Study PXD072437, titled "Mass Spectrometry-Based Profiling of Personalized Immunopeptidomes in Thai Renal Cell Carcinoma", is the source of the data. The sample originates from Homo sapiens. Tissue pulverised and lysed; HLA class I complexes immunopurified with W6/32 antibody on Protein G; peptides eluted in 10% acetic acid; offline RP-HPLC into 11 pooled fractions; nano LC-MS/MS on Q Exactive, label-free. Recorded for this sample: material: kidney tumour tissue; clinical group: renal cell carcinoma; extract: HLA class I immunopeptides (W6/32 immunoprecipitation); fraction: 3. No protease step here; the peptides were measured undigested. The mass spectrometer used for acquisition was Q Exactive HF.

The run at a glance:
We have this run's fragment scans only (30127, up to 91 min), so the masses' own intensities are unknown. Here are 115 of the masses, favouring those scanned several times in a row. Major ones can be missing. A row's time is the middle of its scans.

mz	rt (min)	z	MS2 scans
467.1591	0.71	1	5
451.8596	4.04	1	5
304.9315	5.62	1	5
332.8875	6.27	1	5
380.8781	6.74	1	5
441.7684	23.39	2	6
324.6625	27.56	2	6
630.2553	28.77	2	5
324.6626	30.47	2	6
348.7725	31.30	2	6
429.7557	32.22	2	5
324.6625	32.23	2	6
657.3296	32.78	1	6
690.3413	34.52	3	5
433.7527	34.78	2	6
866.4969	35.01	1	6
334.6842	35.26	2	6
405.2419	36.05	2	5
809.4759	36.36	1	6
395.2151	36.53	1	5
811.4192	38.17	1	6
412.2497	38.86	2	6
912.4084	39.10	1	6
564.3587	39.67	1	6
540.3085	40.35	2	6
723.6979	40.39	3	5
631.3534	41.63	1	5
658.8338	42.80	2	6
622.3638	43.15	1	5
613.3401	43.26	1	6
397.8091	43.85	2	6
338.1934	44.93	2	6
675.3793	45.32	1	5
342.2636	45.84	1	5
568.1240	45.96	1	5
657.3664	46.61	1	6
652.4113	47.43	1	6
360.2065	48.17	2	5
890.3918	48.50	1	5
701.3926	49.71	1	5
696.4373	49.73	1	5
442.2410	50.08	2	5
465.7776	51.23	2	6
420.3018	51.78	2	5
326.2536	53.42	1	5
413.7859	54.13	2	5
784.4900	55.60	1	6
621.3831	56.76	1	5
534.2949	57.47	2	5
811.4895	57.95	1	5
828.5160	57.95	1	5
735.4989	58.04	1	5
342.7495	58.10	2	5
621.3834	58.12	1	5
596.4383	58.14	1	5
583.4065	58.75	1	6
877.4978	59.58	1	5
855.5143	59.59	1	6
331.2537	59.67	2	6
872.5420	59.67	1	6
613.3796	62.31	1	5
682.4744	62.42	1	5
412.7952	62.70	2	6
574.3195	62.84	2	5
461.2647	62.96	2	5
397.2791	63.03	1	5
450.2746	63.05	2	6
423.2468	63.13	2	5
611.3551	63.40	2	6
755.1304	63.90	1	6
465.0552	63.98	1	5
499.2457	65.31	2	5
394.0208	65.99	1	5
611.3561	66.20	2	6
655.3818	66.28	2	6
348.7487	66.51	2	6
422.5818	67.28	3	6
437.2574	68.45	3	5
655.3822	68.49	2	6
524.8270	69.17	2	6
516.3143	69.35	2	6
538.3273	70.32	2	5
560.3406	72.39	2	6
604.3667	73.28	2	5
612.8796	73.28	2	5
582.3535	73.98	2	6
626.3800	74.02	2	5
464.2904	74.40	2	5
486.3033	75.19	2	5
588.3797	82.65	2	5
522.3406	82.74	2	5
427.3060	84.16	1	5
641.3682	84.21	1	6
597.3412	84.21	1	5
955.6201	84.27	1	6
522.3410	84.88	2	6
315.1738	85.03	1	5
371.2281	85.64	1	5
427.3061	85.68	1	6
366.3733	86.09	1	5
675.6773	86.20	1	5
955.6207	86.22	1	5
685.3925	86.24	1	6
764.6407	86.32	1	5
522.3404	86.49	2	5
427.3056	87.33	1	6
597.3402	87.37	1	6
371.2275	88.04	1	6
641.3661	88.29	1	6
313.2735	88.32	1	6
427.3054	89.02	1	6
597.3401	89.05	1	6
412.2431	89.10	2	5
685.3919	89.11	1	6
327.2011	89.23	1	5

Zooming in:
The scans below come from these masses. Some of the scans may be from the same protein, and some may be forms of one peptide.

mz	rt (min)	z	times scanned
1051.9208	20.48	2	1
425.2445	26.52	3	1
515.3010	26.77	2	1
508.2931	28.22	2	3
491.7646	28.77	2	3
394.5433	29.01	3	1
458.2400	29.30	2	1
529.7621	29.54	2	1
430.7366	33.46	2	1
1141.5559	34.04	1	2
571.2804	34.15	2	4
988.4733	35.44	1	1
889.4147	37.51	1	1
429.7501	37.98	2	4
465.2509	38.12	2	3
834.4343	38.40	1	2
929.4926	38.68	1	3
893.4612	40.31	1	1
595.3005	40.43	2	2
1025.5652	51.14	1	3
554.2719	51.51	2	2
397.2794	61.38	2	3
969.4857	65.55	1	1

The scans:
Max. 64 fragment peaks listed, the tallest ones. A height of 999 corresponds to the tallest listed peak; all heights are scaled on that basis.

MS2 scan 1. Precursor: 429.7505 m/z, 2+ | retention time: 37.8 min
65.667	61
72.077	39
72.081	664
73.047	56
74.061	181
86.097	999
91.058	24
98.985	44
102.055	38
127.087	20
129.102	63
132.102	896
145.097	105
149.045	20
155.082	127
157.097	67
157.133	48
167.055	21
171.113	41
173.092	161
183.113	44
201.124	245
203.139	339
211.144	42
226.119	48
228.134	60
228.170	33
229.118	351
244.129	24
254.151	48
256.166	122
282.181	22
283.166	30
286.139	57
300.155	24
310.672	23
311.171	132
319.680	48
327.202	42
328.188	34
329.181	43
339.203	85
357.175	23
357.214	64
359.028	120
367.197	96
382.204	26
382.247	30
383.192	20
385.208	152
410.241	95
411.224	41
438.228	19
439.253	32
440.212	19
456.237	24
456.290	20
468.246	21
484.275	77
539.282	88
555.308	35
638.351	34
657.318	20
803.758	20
Shortlist:
* VEVGVATAL - 0.98
Protein: Phospholipase A and acyltransferase 4 (PLAAT4, Q9UL19)
Explained peaks: 72.081 = imm V, 74.061 = imm T, 86.097 = imm L/I, 102.055 = imm E, 129.102 = int VG-CO, 132.102 = y1, 145.097 = int AT-CO, 155.082 = int AT-H2O, 157.097 = int VG, 171.113 = int VA, 173.092 = int AT, 201.124 = a2, 203.139 = y2, 226.119 = int ATA-H2O, 228.134 = int GVA, 229.118 = b2, 244.129 = int ATA, 256.166 = int VGV, 286.139 = int EVG, 327.202 = int VGVA, 328.188 = b3, 329.181 = int GVAT, 357.214 = y4-H2O, 367.197 = b4-H2O, 385.208 = b4, 484.275 = b5, 555.308 = b6, 638.351 = b7-H2O

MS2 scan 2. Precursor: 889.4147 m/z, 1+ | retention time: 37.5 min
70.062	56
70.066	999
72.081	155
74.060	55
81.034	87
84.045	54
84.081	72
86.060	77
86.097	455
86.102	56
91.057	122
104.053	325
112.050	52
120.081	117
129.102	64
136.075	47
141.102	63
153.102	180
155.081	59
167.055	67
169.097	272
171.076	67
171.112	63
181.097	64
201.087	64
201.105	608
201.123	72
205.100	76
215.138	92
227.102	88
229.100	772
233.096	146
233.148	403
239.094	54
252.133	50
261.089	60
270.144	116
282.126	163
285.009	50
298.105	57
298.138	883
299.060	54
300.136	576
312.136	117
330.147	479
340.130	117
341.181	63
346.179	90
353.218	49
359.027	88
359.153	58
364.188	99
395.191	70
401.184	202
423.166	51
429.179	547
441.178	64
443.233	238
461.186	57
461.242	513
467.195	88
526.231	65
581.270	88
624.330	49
Shortlist:
* MPAEPMTI - 0.99
Protein: NAD(P)H-hydrate epimerase (NAXE, Q8NCW5)
Explained peaks: 70.066 = imm P, 74.060 = imm T, 84.045 = imm E-H2O, 86.097 = imm L/I, 104.053 = imm M, 141.102 = int PA-CO, 169.097 = int PA, 201.087 = int AE, 201.105 = a2, 205.100 = int MT-CO, 215.138 = y2-H2O, 227.102 = int EP, 229.100 = b2, 233.096 = int MT, 233.148 = y2, 298.138 = int PAE, 300.136 = b3, 312.136 = int PMT-H2O, 330.147 = int PMT, 346.179 = y3-H2O, 364.188 = y3, 395.191 = int PAEP, 401.184 = a4, 429.179 = b4, 443.233 = y4-H2O, 461.242 = y4, 526.231 = b5

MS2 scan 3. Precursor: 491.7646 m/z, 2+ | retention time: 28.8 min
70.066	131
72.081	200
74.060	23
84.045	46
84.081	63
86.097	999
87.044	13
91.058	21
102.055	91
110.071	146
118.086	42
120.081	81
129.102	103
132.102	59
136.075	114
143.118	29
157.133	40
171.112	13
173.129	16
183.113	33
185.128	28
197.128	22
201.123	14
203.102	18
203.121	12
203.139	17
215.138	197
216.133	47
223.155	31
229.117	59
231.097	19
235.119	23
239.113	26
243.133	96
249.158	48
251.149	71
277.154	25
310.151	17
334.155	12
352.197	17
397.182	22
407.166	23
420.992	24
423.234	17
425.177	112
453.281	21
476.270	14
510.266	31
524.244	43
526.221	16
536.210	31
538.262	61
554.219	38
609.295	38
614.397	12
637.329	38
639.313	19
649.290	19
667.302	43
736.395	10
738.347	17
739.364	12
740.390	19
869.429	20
Shortlist:
* LEDATHIAL - 0.99
Protein: Ganglioside-induced differentiation-associated protein 2 (GDAP2, Q9NXN4)
Explained peaks: 74.060 = imm T, 84.045 = imm E-H2O, 86.097 = imm L/I, 102.055 = imm E, 110.071 = imm H, 132.102 = y1, 185.128 = y2-H2O, 203.139 = y2, 215.138 = a2, 223.155 = int HI-CO, 239.113 = int TH, 243.133 = b2, 251.149 = int HI, 310.151 = int ATH, 334.155 = b6++, 352.197 = int THI, 423.234 = int ATHI, 425.177 = int DATH, 453.281 = y4, 649.290 = b6-H2O, 667.302 = b6, 740.390 = y7, 869.429 = y8

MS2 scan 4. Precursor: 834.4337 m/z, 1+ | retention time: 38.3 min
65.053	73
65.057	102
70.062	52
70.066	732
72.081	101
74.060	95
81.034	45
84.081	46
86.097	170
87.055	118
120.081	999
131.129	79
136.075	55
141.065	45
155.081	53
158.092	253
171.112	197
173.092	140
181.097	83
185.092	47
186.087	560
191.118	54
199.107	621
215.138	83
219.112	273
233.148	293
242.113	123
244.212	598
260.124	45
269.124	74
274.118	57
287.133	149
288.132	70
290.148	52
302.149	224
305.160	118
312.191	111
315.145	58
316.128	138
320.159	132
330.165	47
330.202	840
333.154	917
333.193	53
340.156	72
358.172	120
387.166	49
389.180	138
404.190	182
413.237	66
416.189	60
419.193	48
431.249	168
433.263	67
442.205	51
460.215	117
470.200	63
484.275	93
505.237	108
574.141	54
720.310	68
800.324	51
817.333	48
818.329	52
Shortlist:
* NAFATPTI - 0.99
Protein: Transcription elongation factor SPT6 (SUPT6H, Q7KZ85)
Explained peaks: 70.066 = imm P, 74.060 = imm T, 86.097 = imm L/I, 87.055 = a1, 120.081 = imm F, 155.081 = int AT-H2O, 158.092 = a2, 171.112 = int TP-CO, 173.092 = int AT, 181.097 = int TP-H2O, 186.087 = b2, 191.118 = int AF-CO, 199.107 = int TP, 215.138 = y2-H2O, 219.112 = int AF, 233.148 = y2, 290.148 = int AFA, 302.149 = int FAT-H2O, 305.160 = a3, 312.191 = y3-H2O, 320.159 = int FAT, 330.202 = y3, 333.154 = b3, 387.166 = b4-NH3, 404.190 = b4, 413.237 = y4-H2O, 431.249 = y4, 484.275 = y5-H2O, 505.237 = b5

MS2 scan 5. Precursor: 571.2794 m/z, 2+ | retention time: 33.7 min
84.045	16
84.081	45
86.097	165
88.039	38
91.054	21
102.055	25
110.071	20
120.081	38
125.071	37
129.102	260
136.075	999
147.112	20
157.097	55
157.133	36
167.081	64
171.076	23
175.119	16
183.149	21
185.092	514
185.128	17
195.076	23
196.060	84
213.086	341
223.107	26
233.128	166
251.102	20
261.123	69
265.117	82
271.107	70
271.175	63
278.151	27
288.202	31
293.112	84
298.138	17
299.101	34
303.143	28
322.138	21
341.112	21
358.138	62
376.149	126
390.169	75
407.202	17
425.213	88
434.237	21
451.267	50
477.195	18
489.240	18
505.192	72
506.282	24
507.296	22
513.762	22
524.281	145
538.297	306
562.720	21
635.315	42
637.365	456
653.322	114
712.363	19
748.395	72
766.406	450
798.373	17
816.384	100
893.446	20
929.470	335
Shortlist:
* DPYEVSYRI - 0.99
Protein: Protein BTG1 (BTG1, P62324) (or a close relative)
Explained peaks: 84.045 = imm E-H2O, 86.097 = imm L/I, 88.039 = a1, 102.055 = imm E, 136.075 = imm Y, 185.092 = a2, 195.076 = b2-H2O, 213.086 = b2, 223.107 = int SY-CO, 233.128 = int PY-CO, 251.102 = int SY, 261.123 = int PY, 265.117 = int YE-CO, 271.175 = y2-NH3, 288.202 = y2, 293.112 = int YE, 358.138 = b3-H2O, 376.149 = b3, 407.202 = int SYR, 434.237 = y3-NH3, 451.267 = y3, 477.195 = a4, 505.192 = b4, 513.762 = y8++, 538.297 = y4, 637.365 = y5, 748.395 = y6-H2O, 766.406 = y6, 929.470 = y7

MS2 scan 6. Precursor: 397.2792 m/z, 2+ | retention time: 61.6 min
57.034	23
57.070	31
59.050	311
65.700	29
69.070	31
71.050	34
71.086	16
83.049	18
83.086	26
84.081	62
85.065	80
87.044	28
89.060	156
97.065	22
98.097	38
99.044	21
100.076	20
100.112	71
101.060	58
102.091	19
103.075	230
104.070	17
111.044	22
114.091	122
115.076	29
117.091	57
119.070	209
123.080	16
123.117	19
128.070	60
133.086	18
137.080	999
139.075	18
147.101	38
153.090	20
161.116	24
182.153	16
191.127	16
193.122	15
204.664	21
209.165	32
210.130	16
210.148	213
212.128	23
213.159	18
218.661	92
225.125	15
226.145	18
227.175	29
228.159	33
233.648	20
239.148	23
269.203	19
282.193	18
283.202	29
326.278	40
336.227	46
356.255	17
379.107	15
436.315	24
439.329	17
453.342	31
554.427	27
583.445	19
Shortlist: unknown

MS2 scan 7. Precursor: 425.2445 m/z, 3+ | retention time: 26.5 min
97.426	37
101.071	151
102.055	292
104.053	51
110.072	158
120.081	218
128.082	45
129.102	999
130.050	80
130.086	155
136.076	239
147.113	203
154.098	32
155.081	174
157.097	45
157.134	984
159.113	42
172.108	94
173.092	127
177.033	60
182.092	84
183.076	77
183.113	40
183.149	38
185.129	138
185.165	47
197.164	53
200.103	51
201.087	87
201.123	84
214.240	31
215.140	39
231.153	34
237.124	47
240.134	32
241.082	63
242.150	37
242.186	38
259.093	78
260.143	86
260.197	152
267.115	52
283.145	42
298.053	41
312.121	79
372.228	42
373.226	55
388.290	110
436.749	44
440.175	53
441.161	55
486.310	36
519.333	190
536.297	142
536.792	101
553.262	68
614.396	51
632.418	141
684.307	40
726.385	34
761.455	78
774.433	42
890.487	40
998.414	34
Shortlist:
* AIQAEEIMKLK - 0.99
Protein: ATP-dependent Clp protease proteolytic subunit, mitochondrial (CLPP, Q16740)
Explained peaks: 101.071 = imm Q, 102.055 = imm E, 104.053 = imm M, 129.102 = y1-H2O, 130.086 = y1-NH3, 147.113 = y1, 157.134 = a2, 185.129 = b2, 242.186 = y2-H2O, 260.197 = y2, 372.228 = y6-H2O++, 373.226 = int IMK, 388.290 = y3, 436.749 = y7-H2O++, 486.310 = int IMKL, 519.333 = y4, 536.297 = y9-H2O++, 536.792 = y9-NH3++, 632.418 = y5, 761.455 = y6, 890.487 = y7

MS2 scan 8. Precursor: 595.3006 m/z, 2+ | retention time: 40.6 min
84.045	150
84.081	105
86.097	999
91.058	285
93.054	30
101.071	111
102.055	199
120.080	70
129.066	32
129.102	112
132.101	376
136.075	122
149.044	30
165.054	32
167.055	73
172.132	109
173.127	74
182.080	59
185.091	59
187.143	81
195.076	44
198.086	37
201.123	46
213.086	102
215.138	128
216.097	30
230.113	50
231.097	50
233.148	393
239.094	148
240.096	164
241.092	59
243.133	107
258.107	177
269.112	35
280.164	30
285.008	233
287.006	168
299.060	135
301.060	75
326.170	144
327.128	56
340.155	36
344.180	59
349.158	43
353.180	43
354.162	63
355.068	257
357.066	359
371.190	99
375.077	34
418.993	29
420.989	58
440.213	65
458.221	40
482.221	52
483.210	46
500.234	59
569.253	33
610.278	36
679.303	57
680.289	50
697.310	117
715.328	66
Shortlist:
* QEIEQSIETL - 0.99
Protein: Tensin-1 (TNS1, Q9HBL0)
Explained peaks: 84.045 = imm E-H2O, 86.097 = imm L/I, 101.071 = a1, 102.055 = imm E, 132.101 = y1, 173.127 = int SI-CO, 198.086 = int QS-H2O, 201.123 = int SI, 213.086 = int ET-H2O, 215.138 = y2-H2O, 216.097 = int QS, 230.113 = a2, 231.097 = int ET, 233.148 = y2, 240.096 = b2-H2O, 243.133 = int EI, 258.107 = b2, 344.180 = y3-H2O, 353.180 = b3-H2O, 354.162 = b3-NH3, 371.190 = b3, 458.221 = int IEQS, 482.221 = b4-H2O, 483.210 = b4-NH3, 500.234 = b4, 610.278 = b5-H2O, 697.310 = b6-H2O, 715.328 = b6

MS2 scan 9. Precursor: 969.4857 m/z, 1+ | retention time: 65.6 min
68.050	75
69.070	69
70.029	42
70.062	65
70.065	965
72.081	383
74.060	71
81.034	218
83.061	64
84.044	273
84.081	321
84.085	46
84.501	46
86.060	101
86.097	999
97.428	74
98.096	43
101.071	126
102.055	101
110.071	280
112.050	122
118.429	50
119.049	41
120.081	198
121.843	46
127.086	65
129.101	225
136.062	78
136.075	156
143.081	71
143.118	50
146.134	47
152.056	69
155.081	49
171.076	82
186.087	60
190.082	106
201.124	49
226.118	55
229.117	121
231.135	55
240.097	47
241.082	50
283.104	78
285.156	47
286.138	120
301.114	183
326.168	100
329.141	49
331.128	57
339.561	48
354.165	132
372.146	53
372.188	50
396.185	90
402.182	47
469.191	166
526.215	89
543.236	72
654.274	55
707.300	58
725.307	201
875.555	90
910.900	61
Shortlist:
* (-17.03)-QEIDGQALL - 0.99
Protein: Polyhomeotic-like protein 3 (PHC3, Q8NDX5) (or a close relative)
Explained peaks: 84.044 = a1, 86.097 = imm L/I, 101.071 = imm Q, 102.055 = imm E, 241.082 = b2, 286.138 = int IDG, 301.114 = int DGQ, 326.168 = a3, 354.165 = b3, 469.191 = b4, 526.215 = b5, 654.274 = b6, 707.300 = b7-H2O, 725.307 = b7

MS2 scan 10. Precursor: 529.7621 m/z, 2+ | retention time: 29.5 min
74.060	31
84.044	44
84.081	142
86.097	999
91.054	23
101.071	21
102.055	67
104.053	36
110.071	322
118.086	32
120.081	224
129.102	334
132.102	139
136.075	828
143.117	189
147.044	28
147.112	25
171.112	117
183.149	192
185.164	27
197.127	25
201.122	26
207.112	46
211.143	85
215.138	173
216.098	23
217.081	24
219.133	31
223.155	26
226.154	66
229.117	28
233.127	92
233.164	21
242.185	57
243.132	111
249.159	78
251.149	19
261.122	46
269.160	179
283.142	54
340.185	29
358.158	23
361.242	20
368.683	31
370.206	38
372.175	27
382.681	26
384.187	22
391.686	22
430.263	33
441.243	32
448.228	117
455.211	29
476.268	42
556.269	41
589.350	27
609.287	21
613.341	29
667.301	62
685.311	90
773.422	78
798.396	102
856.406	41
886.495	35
Shortlist:
* YPLEDATHI - 0.99
Protein: Ganglioside-induced differentiation-associated protein 2 (GDAP2, Q9NXN4)
Explained peaks: 74.060 = imm T, 84.044 = imm E-H2O, 86.097 = imm L/I, 102.055 = imm E, 110.071 = imm H, 132.102 = y1, 136.075 = imm Y, 183.149 = int PL-CO, 211.143 = int PL, 215.138 = int LE-CO, 233.127 = a2, 243.132 = int LE, 251.149 = y2-H2O, 261.122 = b2, 269.160 = y2, 340.185 = int PLE, 358.158 = int LED, 370.206 = y3, 441.243 = y4, 448.228 = y8++, 455.211 = b8-H2O++, 556.269 = y5, 667.301 = y6-H2O, 685.311 = y6, 798.396 = y7

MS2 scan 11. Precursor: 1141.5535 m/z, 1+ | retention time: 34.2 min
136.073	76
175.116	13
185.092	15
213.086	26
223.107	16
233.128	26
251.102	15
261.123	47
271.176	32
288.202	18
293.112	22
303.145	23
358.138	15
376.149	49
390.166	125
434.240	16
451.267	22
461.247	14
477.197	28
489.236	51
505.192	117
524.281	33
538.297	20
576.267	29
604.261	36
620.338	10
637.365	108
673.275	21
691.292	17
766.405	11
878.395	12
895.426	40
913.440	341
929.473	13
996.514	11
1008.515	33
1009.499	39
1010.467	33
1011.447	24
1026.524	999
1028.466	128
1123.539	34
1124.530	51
The same neutral mass as scan 5, in a different charge state and at about the same time. The peaks in common include that scan's b3, b4, y2, y3, y4, y5, y6 and y7.
Shortlist:
* DPYEVSYRI - 0.99
Protein: Protein BTG1 (BTG1, P62324) (or a close relative)
Explained peaks: 136.073 = imm Y, 185.092 = a2, 213.086 = b2, 223.107 = int SY-CO, 233.128 = int PY-CO, 251.102 = int SY, 261.123 = int PY, 288.202 = y2, 293.112 = int YE, 376.149 = b3, 390.166 = int PYE, 451.267 = y3, 477.197 = a4, 489.236 = int PYEV, 505.192 = b4, 538.297 = y4, 576.267 = a5, 604.261 = b5, 620.338 = y5-NH3, 637.365 = y5, 673.275 = b6-H2O, 691.292 = b6, 766.405 = y6, 929.473 = y7, 1008.515 = y8-H2O, 1009.499 = y8-NH3, 1010.467 = b8, 1026.524 = y8, 1123.539 = prec-H2O, 1124.530 = prec-NH3

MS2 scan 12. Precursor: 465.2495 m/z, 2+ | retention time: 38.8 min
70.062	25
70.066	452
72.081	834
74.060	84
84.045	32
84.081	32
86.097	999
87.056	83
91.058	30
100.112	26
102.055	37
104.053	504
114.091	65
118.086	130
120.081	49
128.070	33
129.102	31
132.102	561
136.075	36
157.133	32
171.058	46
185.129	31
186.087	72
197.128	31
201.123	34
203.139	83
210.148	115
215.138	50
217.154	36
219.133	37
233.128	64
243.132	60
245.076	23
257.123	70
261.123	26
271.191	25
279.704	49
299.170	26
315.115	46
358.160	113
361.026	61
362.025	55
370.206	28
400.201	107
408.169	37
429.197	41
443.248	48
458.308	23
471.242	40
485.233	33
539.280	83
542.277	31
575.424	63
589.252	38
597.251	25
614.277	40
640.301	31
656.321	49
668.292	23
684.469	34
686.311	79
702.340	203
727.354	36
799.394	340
Shortlist:
* LEDIANAAL - 0.99
Protein: Sec1 family domain-containing protein 1 (SCFD1, Q8WVM8)
Explained peaks: 84.045 = imm E-H2O, 86.097 = imm L/I, 87.056 = imm N, 102.055 = imm E, 114.091 = y1-H2O, 132.102 = y1, 185.129 = y2-H2O, 203.139 = y2, 215.138 = a2, 243.132 = b2, 257.123 = int ANA, 299.170 = int IAN, 358.160 = b3, 370.206 = y4-H2O, 429.197 = int EDIA, 443.248 = a4, 471.242 = b4, 542.277 = b5, 656.321 = b6, 727.354 = b7, 799.394 = y8-NH3

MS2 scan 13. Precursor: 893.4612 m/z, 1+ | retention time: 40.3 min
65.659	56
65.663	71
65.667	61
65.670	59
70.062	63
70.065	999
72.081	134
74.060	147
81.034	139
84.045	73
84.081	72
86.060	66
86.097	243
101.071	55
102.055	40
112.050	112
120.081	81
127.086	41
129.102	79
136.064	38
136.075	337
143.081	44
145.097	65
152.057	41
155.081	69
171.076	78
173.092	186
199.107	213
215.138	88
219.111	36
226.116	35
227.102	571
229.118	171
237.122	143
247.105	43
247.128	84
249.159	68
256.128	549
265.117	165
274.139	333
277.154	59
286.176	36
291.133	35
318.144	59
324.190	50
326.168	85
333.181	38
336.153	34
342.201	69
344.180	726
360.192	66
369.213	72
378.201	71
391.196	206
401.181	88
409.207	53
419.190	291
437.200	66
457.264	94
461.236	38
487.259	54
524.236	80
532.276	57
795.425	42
Shortlist:
* TATYLPEV - 0.99
Protein: Nuclear protein AMMECR1 (AMMECR1, Q9Y4X0) (or a close relative)
Explained peaks: 70.065 = imm P, 72.081 = imm V, 74.060 = a1, 84.045 = imm E-H2O, 86.097 = imm L/I, 102.055 = imm E, 136.075 = imm Y, 145.097 = a2, 173.092 = b2, 199.107 = int PE-CO, 227.102 = int PE, 229.118 = y2-H2O, 237.122 = int TY-CO, 247.105 = int TY-H2O, 247.128 = y2, 249.159 = int YL-CO, 265.117 = int TY, 274.139 = b3, 277.154 = int YL, 318.144 = int ATY-H2O, 326.168 = y3-H2O, 336.153 = int ATY, 344.180 = y3, 360.192 = int TYL-H2O, 378.201 = int TYL, 409.207 = a4, 419.190 = b4-H2O, 437.200 = b4, 457.264 = y4, 532.276 = b5-H2O

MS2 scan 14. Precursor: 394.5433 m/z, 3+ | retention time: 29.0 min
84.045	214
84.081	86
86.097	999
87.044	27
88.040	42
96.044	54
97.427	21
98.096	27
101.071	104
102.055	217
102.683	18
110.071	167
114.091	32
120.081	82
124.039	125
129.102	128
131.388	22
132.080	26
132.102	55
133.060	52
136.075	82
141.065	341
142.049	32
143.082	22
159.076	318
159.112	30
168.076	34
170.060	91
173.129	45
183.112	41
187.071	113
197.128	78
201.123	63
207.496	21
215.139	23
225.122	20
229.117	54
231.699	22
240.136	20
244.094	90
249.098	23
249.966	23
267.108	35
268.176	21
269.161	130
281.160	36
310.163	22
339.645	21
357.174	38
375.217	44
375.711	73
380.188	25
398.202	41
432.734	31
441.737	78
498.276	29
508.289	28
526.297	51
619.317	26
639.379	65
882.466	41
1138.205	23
Shortlist:
* GELDQLKEHL - 0.99
Protein: DNA-binding protein RFXANK (RFXANK, O14593)
Explained peaks: 84.045 = imm E-H2O, 84.081 = imm K-NH3, 86.097 = imm L/I, 88.040 = imm D, 101.071 = imm Q, 102.055 = imm E, 110.071 = imm H, 114.091 = y1-H2O, 132.102 = y1, 159.076 = a2, 187.071 = b2, 201.123 = int LD-CO, 229.117 = int LD, 244.094 = int DQ, 249.098 = int EH-H2O, 267.108 = int EH, 269.161 = y2, 357.174 = int LDQ, 375.217 = y6-H2O++, 375.711 = y6-NH3++, 380.188 = y3-H2O, 398.202 = y3, 432.734 = y7-H2O++, 441.737 = y7++, 498.276 = y8++, 508.289 = y4-H2O, 526.297 = y4, 639.379 = y5, 882.466 = y7

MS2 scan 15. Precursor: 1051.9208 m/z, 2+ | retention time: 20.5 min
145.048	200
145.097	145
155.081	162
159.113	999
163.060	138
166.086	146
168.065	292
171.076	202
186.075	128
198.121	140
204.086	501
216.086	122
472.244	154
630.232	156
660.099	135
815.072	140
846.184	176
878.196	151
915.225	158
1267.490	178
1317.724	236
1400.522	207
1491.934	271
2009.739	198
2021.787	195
Shortlist: no confident match

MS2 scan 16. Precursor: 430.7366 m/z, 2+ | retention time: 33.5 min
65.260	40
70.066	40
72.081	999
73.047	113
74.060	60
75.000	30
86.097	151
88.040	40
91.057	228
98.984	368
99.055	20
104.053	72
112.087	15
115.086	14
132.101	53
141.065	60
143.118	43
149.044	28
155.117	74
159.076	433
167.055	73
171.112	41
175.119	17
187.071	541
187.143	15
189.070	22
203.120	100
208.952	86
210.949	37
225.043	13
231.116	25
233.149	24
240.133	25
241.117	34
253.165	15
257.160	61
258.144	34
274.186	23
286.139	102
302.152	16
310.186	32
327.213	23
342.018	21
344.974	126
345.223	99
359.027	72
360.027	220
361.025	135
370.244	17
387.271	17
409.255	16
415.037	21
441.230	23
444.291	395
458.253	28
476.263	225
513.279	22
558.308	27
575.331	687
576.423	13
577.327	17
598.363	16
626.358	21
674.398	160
Shortlist:
* DAVMGLRV - 0.99
Protein: von Willebrand factor (VWF, P04275)
Explained peaks: 72.081 = imm V, 86.097 = imm L/I, 88.040 = a1, 104.053 = imm M, 112.087 = imm R-NH3, 143.118 = int AV-CO, 159.076 = a2, 171.112 = int AV, 187.071 = b2, 189.070 = int MG, 203.120 = int VM-CO, 231.116 = int VM, 257.160 = y2-NH3, 258.144 = a3, 274.186 = y2, 286.139 = b3, 302.152 = int AVM, 327.213 = int GLR, 370.244 = y3-NH3, 387.271 = y3, 444.291 = y4, 458.253 = int MGLR, 558.308 = y5-NH3, 575.331 = y5, 674.398 = y6

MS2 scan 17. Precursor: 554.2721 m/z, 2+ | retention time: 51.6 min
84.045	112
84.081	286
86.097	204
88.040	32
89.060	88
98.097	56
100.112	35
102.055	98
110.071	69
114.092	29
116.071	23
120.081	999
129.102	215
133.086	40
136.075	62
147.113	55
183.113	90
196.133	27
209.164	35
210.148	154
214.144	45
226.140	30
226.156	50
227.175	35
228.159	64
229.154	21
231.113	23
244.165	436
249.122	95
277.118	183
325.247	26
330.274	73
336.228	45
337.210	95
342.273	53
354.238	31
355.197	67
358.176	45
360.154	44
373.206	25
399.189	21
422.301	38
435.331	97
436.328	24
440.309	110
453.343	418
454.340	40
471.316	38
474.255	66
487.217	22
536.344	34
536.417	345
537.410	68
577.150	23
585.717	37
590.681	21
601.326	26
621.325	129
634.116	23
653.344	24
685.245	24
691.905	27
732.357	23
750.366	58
Shortlist:
* (-17.03)-QVFEFTEPK - 0.99
Protein: Rho guanine nucleotide exchange factor 9 (ARHGEF9, O43307)
Explained peaks: 84.045 = a1, 84.081 = imm K-NH3, 102.055 = imm E, 120.081 = imm F, 129.102 = y1-H2O, 147.113 = y1, 183.113 = a2, 226.156 = y2-H2O, 244.165 = y2, 355.197 = y3-H2O, 358.176 = b3, 373.206 = y3, 474.255 = y4, 487.217 = b4, 621.325 = y5, 732.357 = y6-H2O, 750.366 = y6

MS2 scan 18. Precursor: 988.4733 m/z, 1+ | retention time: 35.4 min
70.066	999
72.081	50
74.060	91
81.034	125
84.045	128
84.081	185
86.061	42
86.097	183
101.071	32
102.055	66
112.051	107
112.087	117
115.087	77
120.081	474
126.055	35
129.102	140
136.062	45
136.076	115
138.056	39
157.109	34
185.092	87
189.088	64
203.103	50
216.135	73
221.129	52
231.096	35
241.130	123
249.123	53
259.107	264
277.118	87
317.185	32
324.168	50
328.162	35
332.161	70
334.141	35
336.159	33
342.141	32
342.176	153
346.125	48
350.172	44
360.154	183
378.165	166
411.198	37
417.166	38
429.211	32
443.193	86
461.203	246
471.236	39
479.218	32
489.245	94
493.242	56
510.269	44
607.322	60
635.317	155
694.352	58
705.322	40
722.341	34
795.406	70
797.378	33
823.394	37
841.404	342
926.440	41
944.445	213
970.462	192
Shortlist:
* (+42.01)-SFTTRSTF - 0.99
Protein: Keratin, type I cytoskeletal 18 (KRT18, P05783) (or a close relative)
Explained peaks: 74.060 = imm T, 102.055 = a1, 112.087 = imm R-NH3, 120.081 = imm F, 249.123 = a2, 277.118 = b2, 350.172 = a3, 378.165 = b3, 461.203 = b4-H2O, 479.218 = b4, 493.242 = y4-NH3, 510.269 = y4, 607.322 = a5, 635.317 = b5, 694.352 = y6-H2O, 705.322 = b6-NH3, 722.341 = b6, 823.394 = b7, 841.404 = y7-H2O, 970.462 = prec-H2O

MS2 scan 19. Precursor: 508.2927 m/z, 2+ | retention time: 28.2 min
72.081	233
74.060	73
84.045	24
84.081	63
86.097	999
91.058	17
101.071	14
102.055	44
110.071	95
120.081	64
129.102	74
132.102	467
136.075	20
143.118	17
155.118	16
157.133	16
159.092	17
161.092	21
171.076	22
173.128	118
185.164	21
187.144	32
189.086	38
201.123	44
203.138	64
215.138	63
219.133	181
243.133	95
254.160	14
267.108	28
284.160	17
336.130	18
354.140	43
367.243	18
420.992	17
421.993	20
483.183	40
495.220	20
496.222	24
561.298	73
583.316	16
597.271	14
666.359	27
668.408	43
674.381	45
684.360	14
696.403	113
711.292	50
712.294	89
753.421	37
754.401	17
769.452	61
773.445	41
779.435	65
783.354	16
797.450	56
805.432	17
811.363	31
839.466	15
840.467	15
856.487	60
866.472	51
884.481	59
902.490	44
Shortlist:
* LPRLSETSI - 0.95
Protein: LIM domain and actin-binding protein 1 (LIMA1, Q9UHB6)
Explained peaks: 74.060 = imm T, 84.045 = imm E-H2O, 86.097 = imm L/I, 102.055 = imm E, 132.102 = y1, 161.092 = int TS-CO, 171.076 = int TS-H2O, 189.086 = int TS, 201.123 = y2-H2O, 219.133 = y2, 254.160 = int PR, 367.243 = b3, 583.316 = int PRLSE, 668.408 = a6, 696.403 = b6, 769.452 = a7, 779.435 = b7-H2O, 797.450 = b7, 805.432 = y7, 856.487 = a8, 866.472 = b8-H2O, 884.481 = b8, 902.490 = y8

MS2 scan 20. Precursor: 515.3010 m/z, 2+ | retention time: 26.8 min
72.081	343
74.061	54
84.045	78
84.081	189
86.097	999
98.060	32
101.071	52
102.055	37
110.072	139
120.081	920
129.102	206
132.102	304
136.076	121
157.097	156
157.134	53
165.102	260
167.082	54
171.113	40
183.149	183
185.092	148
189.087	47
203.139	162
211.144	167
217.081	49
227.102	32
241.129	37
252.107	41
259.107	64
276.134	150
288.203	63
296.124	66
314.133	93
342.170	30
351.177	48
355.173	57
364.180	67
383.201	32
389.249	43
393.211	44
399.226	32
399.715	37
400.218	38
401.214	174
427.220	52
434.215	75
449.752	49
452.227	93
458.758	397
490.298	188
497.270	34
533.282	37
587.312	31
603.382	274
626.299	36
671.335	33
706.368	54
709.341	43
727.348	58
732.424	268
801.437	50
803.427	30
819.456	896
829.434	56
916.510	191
Shortlist:
* LPSEITRTI - 0.99
Protein: PHD and RING finger domain-containing protein 1 (PHRF1, Q9P1Y6)
Explained peaks: 74.061 = imm T, 84.045 = imm E-H2O, 86.097 = imm L/I, 102.055 = imm E, 132.102 = y1, 157.097 = int PS-CO, 167.082 = int PS-H2O, 183.149 = a2, 185.092 = int PS, 189.087 = int SE-CO, 211.144 = b2, 217.081 = int SE, 296.124 = int PSE-H2O, 314.133 = int PSE, 389.249 = y3, 399.226 = b7++, 427.220 = b4, 449.752 = b8++, 458.758 = y8++, 490.298 = y4, 603.382 = y5, 732.424 = y6, 819.456 = y7, 916.510 = y8

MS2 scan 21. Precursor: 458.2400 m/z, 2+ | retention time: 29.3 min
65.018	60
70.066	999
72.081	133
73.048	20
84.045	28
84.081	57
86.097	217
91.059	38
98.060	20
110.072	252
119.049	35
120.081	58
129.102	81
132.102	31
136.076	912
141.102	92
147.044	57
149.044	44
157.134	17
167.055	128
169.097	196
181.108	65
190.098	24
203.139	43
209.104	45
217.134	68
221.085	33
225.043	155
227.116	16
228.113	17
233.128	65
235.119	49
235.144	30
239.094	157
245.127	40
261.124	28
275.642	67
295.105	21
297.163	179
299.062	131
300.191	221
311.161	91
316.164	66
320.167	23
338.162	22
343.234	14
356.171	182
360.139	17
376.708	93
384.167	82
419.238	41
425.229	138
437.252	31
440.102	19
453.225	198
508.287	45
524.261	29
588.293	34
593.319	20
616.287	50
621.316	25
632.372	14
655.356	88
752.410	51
Shortlist:
* YPFAHPAI - 0.99
Protein: Guanine nucleotide exchange protein SMCR8 (SMCR8, Q8TEV9)
Explained peaks: 70.066 = imm P, 86.097 = imm L/I, 110.072 = imm H, 120.081 = imm F, 132.102 = y1, 136.076 = imm Y, 141.102 = int PA-CO, 169.097 = int PA, 181.108 = int AH-CO, 203.139 = y2, 209.104 = int AH, 217.134 = int PF-CO, 233.128 = a2, 235.119 = int HP, 245.127 = int PF, 261.124 = b2, 300.191 = y3, 316.164 = int PFA, 356.171 = int FAH, 376.708 = y7++, 419.238 = y4-H2O, 437.252 = y4, 453.225 = int PFAH, 508.287 = y5, 588.293 = a5, 616.287 = b5, 621.316 = int PFAHPA, 655.356 = y6, 752.410 = y7

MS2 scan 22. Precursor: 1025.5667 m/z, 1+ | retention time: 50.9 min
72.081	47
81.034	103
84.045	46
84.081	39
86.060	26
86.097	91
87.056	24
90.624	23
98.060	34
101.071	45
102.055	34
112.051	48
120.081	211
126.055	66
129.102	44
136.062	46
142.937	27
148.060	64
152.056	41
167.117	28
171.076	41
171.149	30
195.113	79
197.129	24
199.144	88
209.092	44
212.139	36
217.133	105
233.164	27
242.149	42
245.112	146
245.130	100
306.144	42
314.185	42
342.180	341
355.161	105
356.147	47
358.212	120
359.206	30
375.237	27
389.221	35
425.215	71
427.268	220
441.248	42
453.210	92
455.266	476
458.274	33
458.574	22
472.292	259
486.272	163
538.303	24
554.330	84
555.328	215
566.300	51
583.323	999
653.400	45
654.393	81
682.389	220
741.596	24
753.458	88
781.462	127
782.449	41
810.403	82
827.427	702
Shortlist:
* VVPPFLQPE - 0.85
* PPPPPPVVPE - 0.10
Different peptides fit this precursor.
Protein: Beta-casein (CSN2, P02666, Bos taurus), a common contaminant
Explained peaks (top candidate): 72.081 = imm V, 84.045 = imm E-H2O, 86.097 = imm L/I, 101.071 = imm Q, 102.055 = imm E, 120.081 = imm F, 148.060 = y1, 171.149 = a2, 199.144 = b2, 245.112 = y2, 342.180 = int PPF, 355.161 = y3-H2O, 358.212 = int PFL, 375.237 = b4-H2O, 441.248 = int VPPF, 455.266 = int PPFL, 486.272 = int PFLQ, 583.323 = int PPFLQ, 653.400 = b6, 753.458 = a7, 781.462 = b7, 810.403 = y7-NH3, 827.427 = y7

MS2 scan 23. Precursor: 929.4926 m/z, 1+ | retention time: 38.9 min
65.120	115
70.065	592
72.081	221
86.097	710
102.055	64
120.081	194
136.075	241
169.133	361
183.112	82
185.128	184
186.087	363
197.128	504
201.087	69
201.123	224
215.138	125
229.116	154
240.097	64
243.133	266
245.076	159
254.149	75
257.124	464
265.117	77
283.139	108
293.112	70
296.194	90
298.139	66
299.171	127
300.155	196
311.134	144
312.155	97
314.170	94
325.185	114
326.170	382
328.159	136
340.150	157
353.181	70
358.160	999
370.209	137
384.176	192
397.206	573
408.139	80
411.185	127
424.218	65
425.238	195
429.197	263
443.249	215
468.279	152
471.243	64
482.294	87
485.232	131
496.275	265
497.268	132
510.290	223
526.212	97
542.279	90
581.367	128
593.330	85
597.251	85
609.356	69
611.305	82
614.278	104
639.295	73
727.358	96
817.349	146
Same neutral mass as scan 12, at another charge and at about the same time. The peaks in common include that scan's b2, b3, b4, b5 and b7.
Shortlist:
* LEDIANAAL - 0.98
Protein: Sec1 family domain-containing protein 1 (SCFD1, Q8WVM8)
Explained peaks: 86.097 = imm L/I, 102.055 = imm E, 185.128 = y2-H2O, 215.138 = a2, 243.133 = b2, 358.160 = b3, 370.209 = y4-H2O, 443.249 = a4, 471.243 = b4, 542.279 = b5, 639.295 = b6-NH3, 727.358 = b7

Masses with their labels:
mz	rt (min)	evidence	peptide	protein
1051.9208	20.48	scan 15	no label	-
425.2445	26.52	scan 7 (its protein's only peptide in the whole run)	AIQAEEIMKLK	CLPP (rests on one peptide)
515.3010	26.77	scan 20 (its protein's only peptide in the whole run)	LPSEITRTI	PHRF1 (rests on one peptide)
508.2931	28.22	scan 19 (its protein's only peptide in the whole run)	LPRLSETSI	LIMA1 (rests on one peptide)
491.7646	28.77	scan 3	LEDATHIAL	GDAP2
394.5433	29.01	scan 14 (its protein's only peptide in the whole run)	GELDQLKEHL	RFXANK (rests on one peptide)
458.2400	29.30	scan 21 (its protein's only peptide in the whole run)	YPFAHPAI	SMCR8 (rests on one peptide)
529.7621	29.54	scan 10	YPLEDATHI	GDAP2
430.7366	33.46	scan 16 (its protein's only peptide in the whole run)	DAVMGLRV	VWF (rests on one peptide)
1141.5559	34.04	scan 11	DPYEVSYRI	BTG1 (or a close relative)
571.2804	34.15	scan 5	DPYEVSYRI	BTG1 (or a close relative)
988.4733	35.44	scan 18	(+42.01)-SFTTRSTF	KRT18 (or a close relative)
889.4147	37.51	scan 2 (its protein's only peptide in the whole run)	MPAEPMTI	NAXE (rests on one peptide)
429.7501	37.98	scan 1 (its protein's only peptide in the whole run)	VEVGVATAL	PLAAT4 (rests on one peptide)
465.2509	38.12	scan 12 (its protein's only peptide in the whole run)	LEDIANAAL	SCFD1 (rests on one peptide)
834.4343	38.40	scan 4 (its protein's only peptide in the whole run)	NAFATPTI	SUPT6H (rests on one peptide)
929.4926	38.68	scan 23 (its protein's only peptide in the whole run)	LEDIANAAL	SCFD1 (rests on one peptide)
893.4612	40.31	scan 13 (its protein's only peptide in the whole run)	TATYLPEV	AMMECR1 (or a close relative) (rests on one peptide)
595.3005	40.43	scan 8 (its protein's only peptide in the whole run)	QEIEQSIETL	TNS1 (rests on one peptide)
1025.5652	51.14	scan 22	VVPPFLQPE	CSN2 of Bos taurus, a contaminant
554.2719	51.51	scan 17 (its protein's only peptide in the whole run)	(-17.03)-QVFEFTEPK	ARHGEF9 (rests on one peptide)
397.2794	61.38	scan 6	no label	-
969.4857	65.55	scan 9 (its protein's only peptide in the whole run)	(-17.03)-QEIDGQALL	PHC3 (or a close relative) (rests on one peptide)

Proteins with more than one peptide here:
- Scans 3 and 10: 2 peptides of Ganglioside-induced differentiation-associated protein 2 (GDAP2, Q9NXN4). These scans cover residues 176-186 of its 497 residues.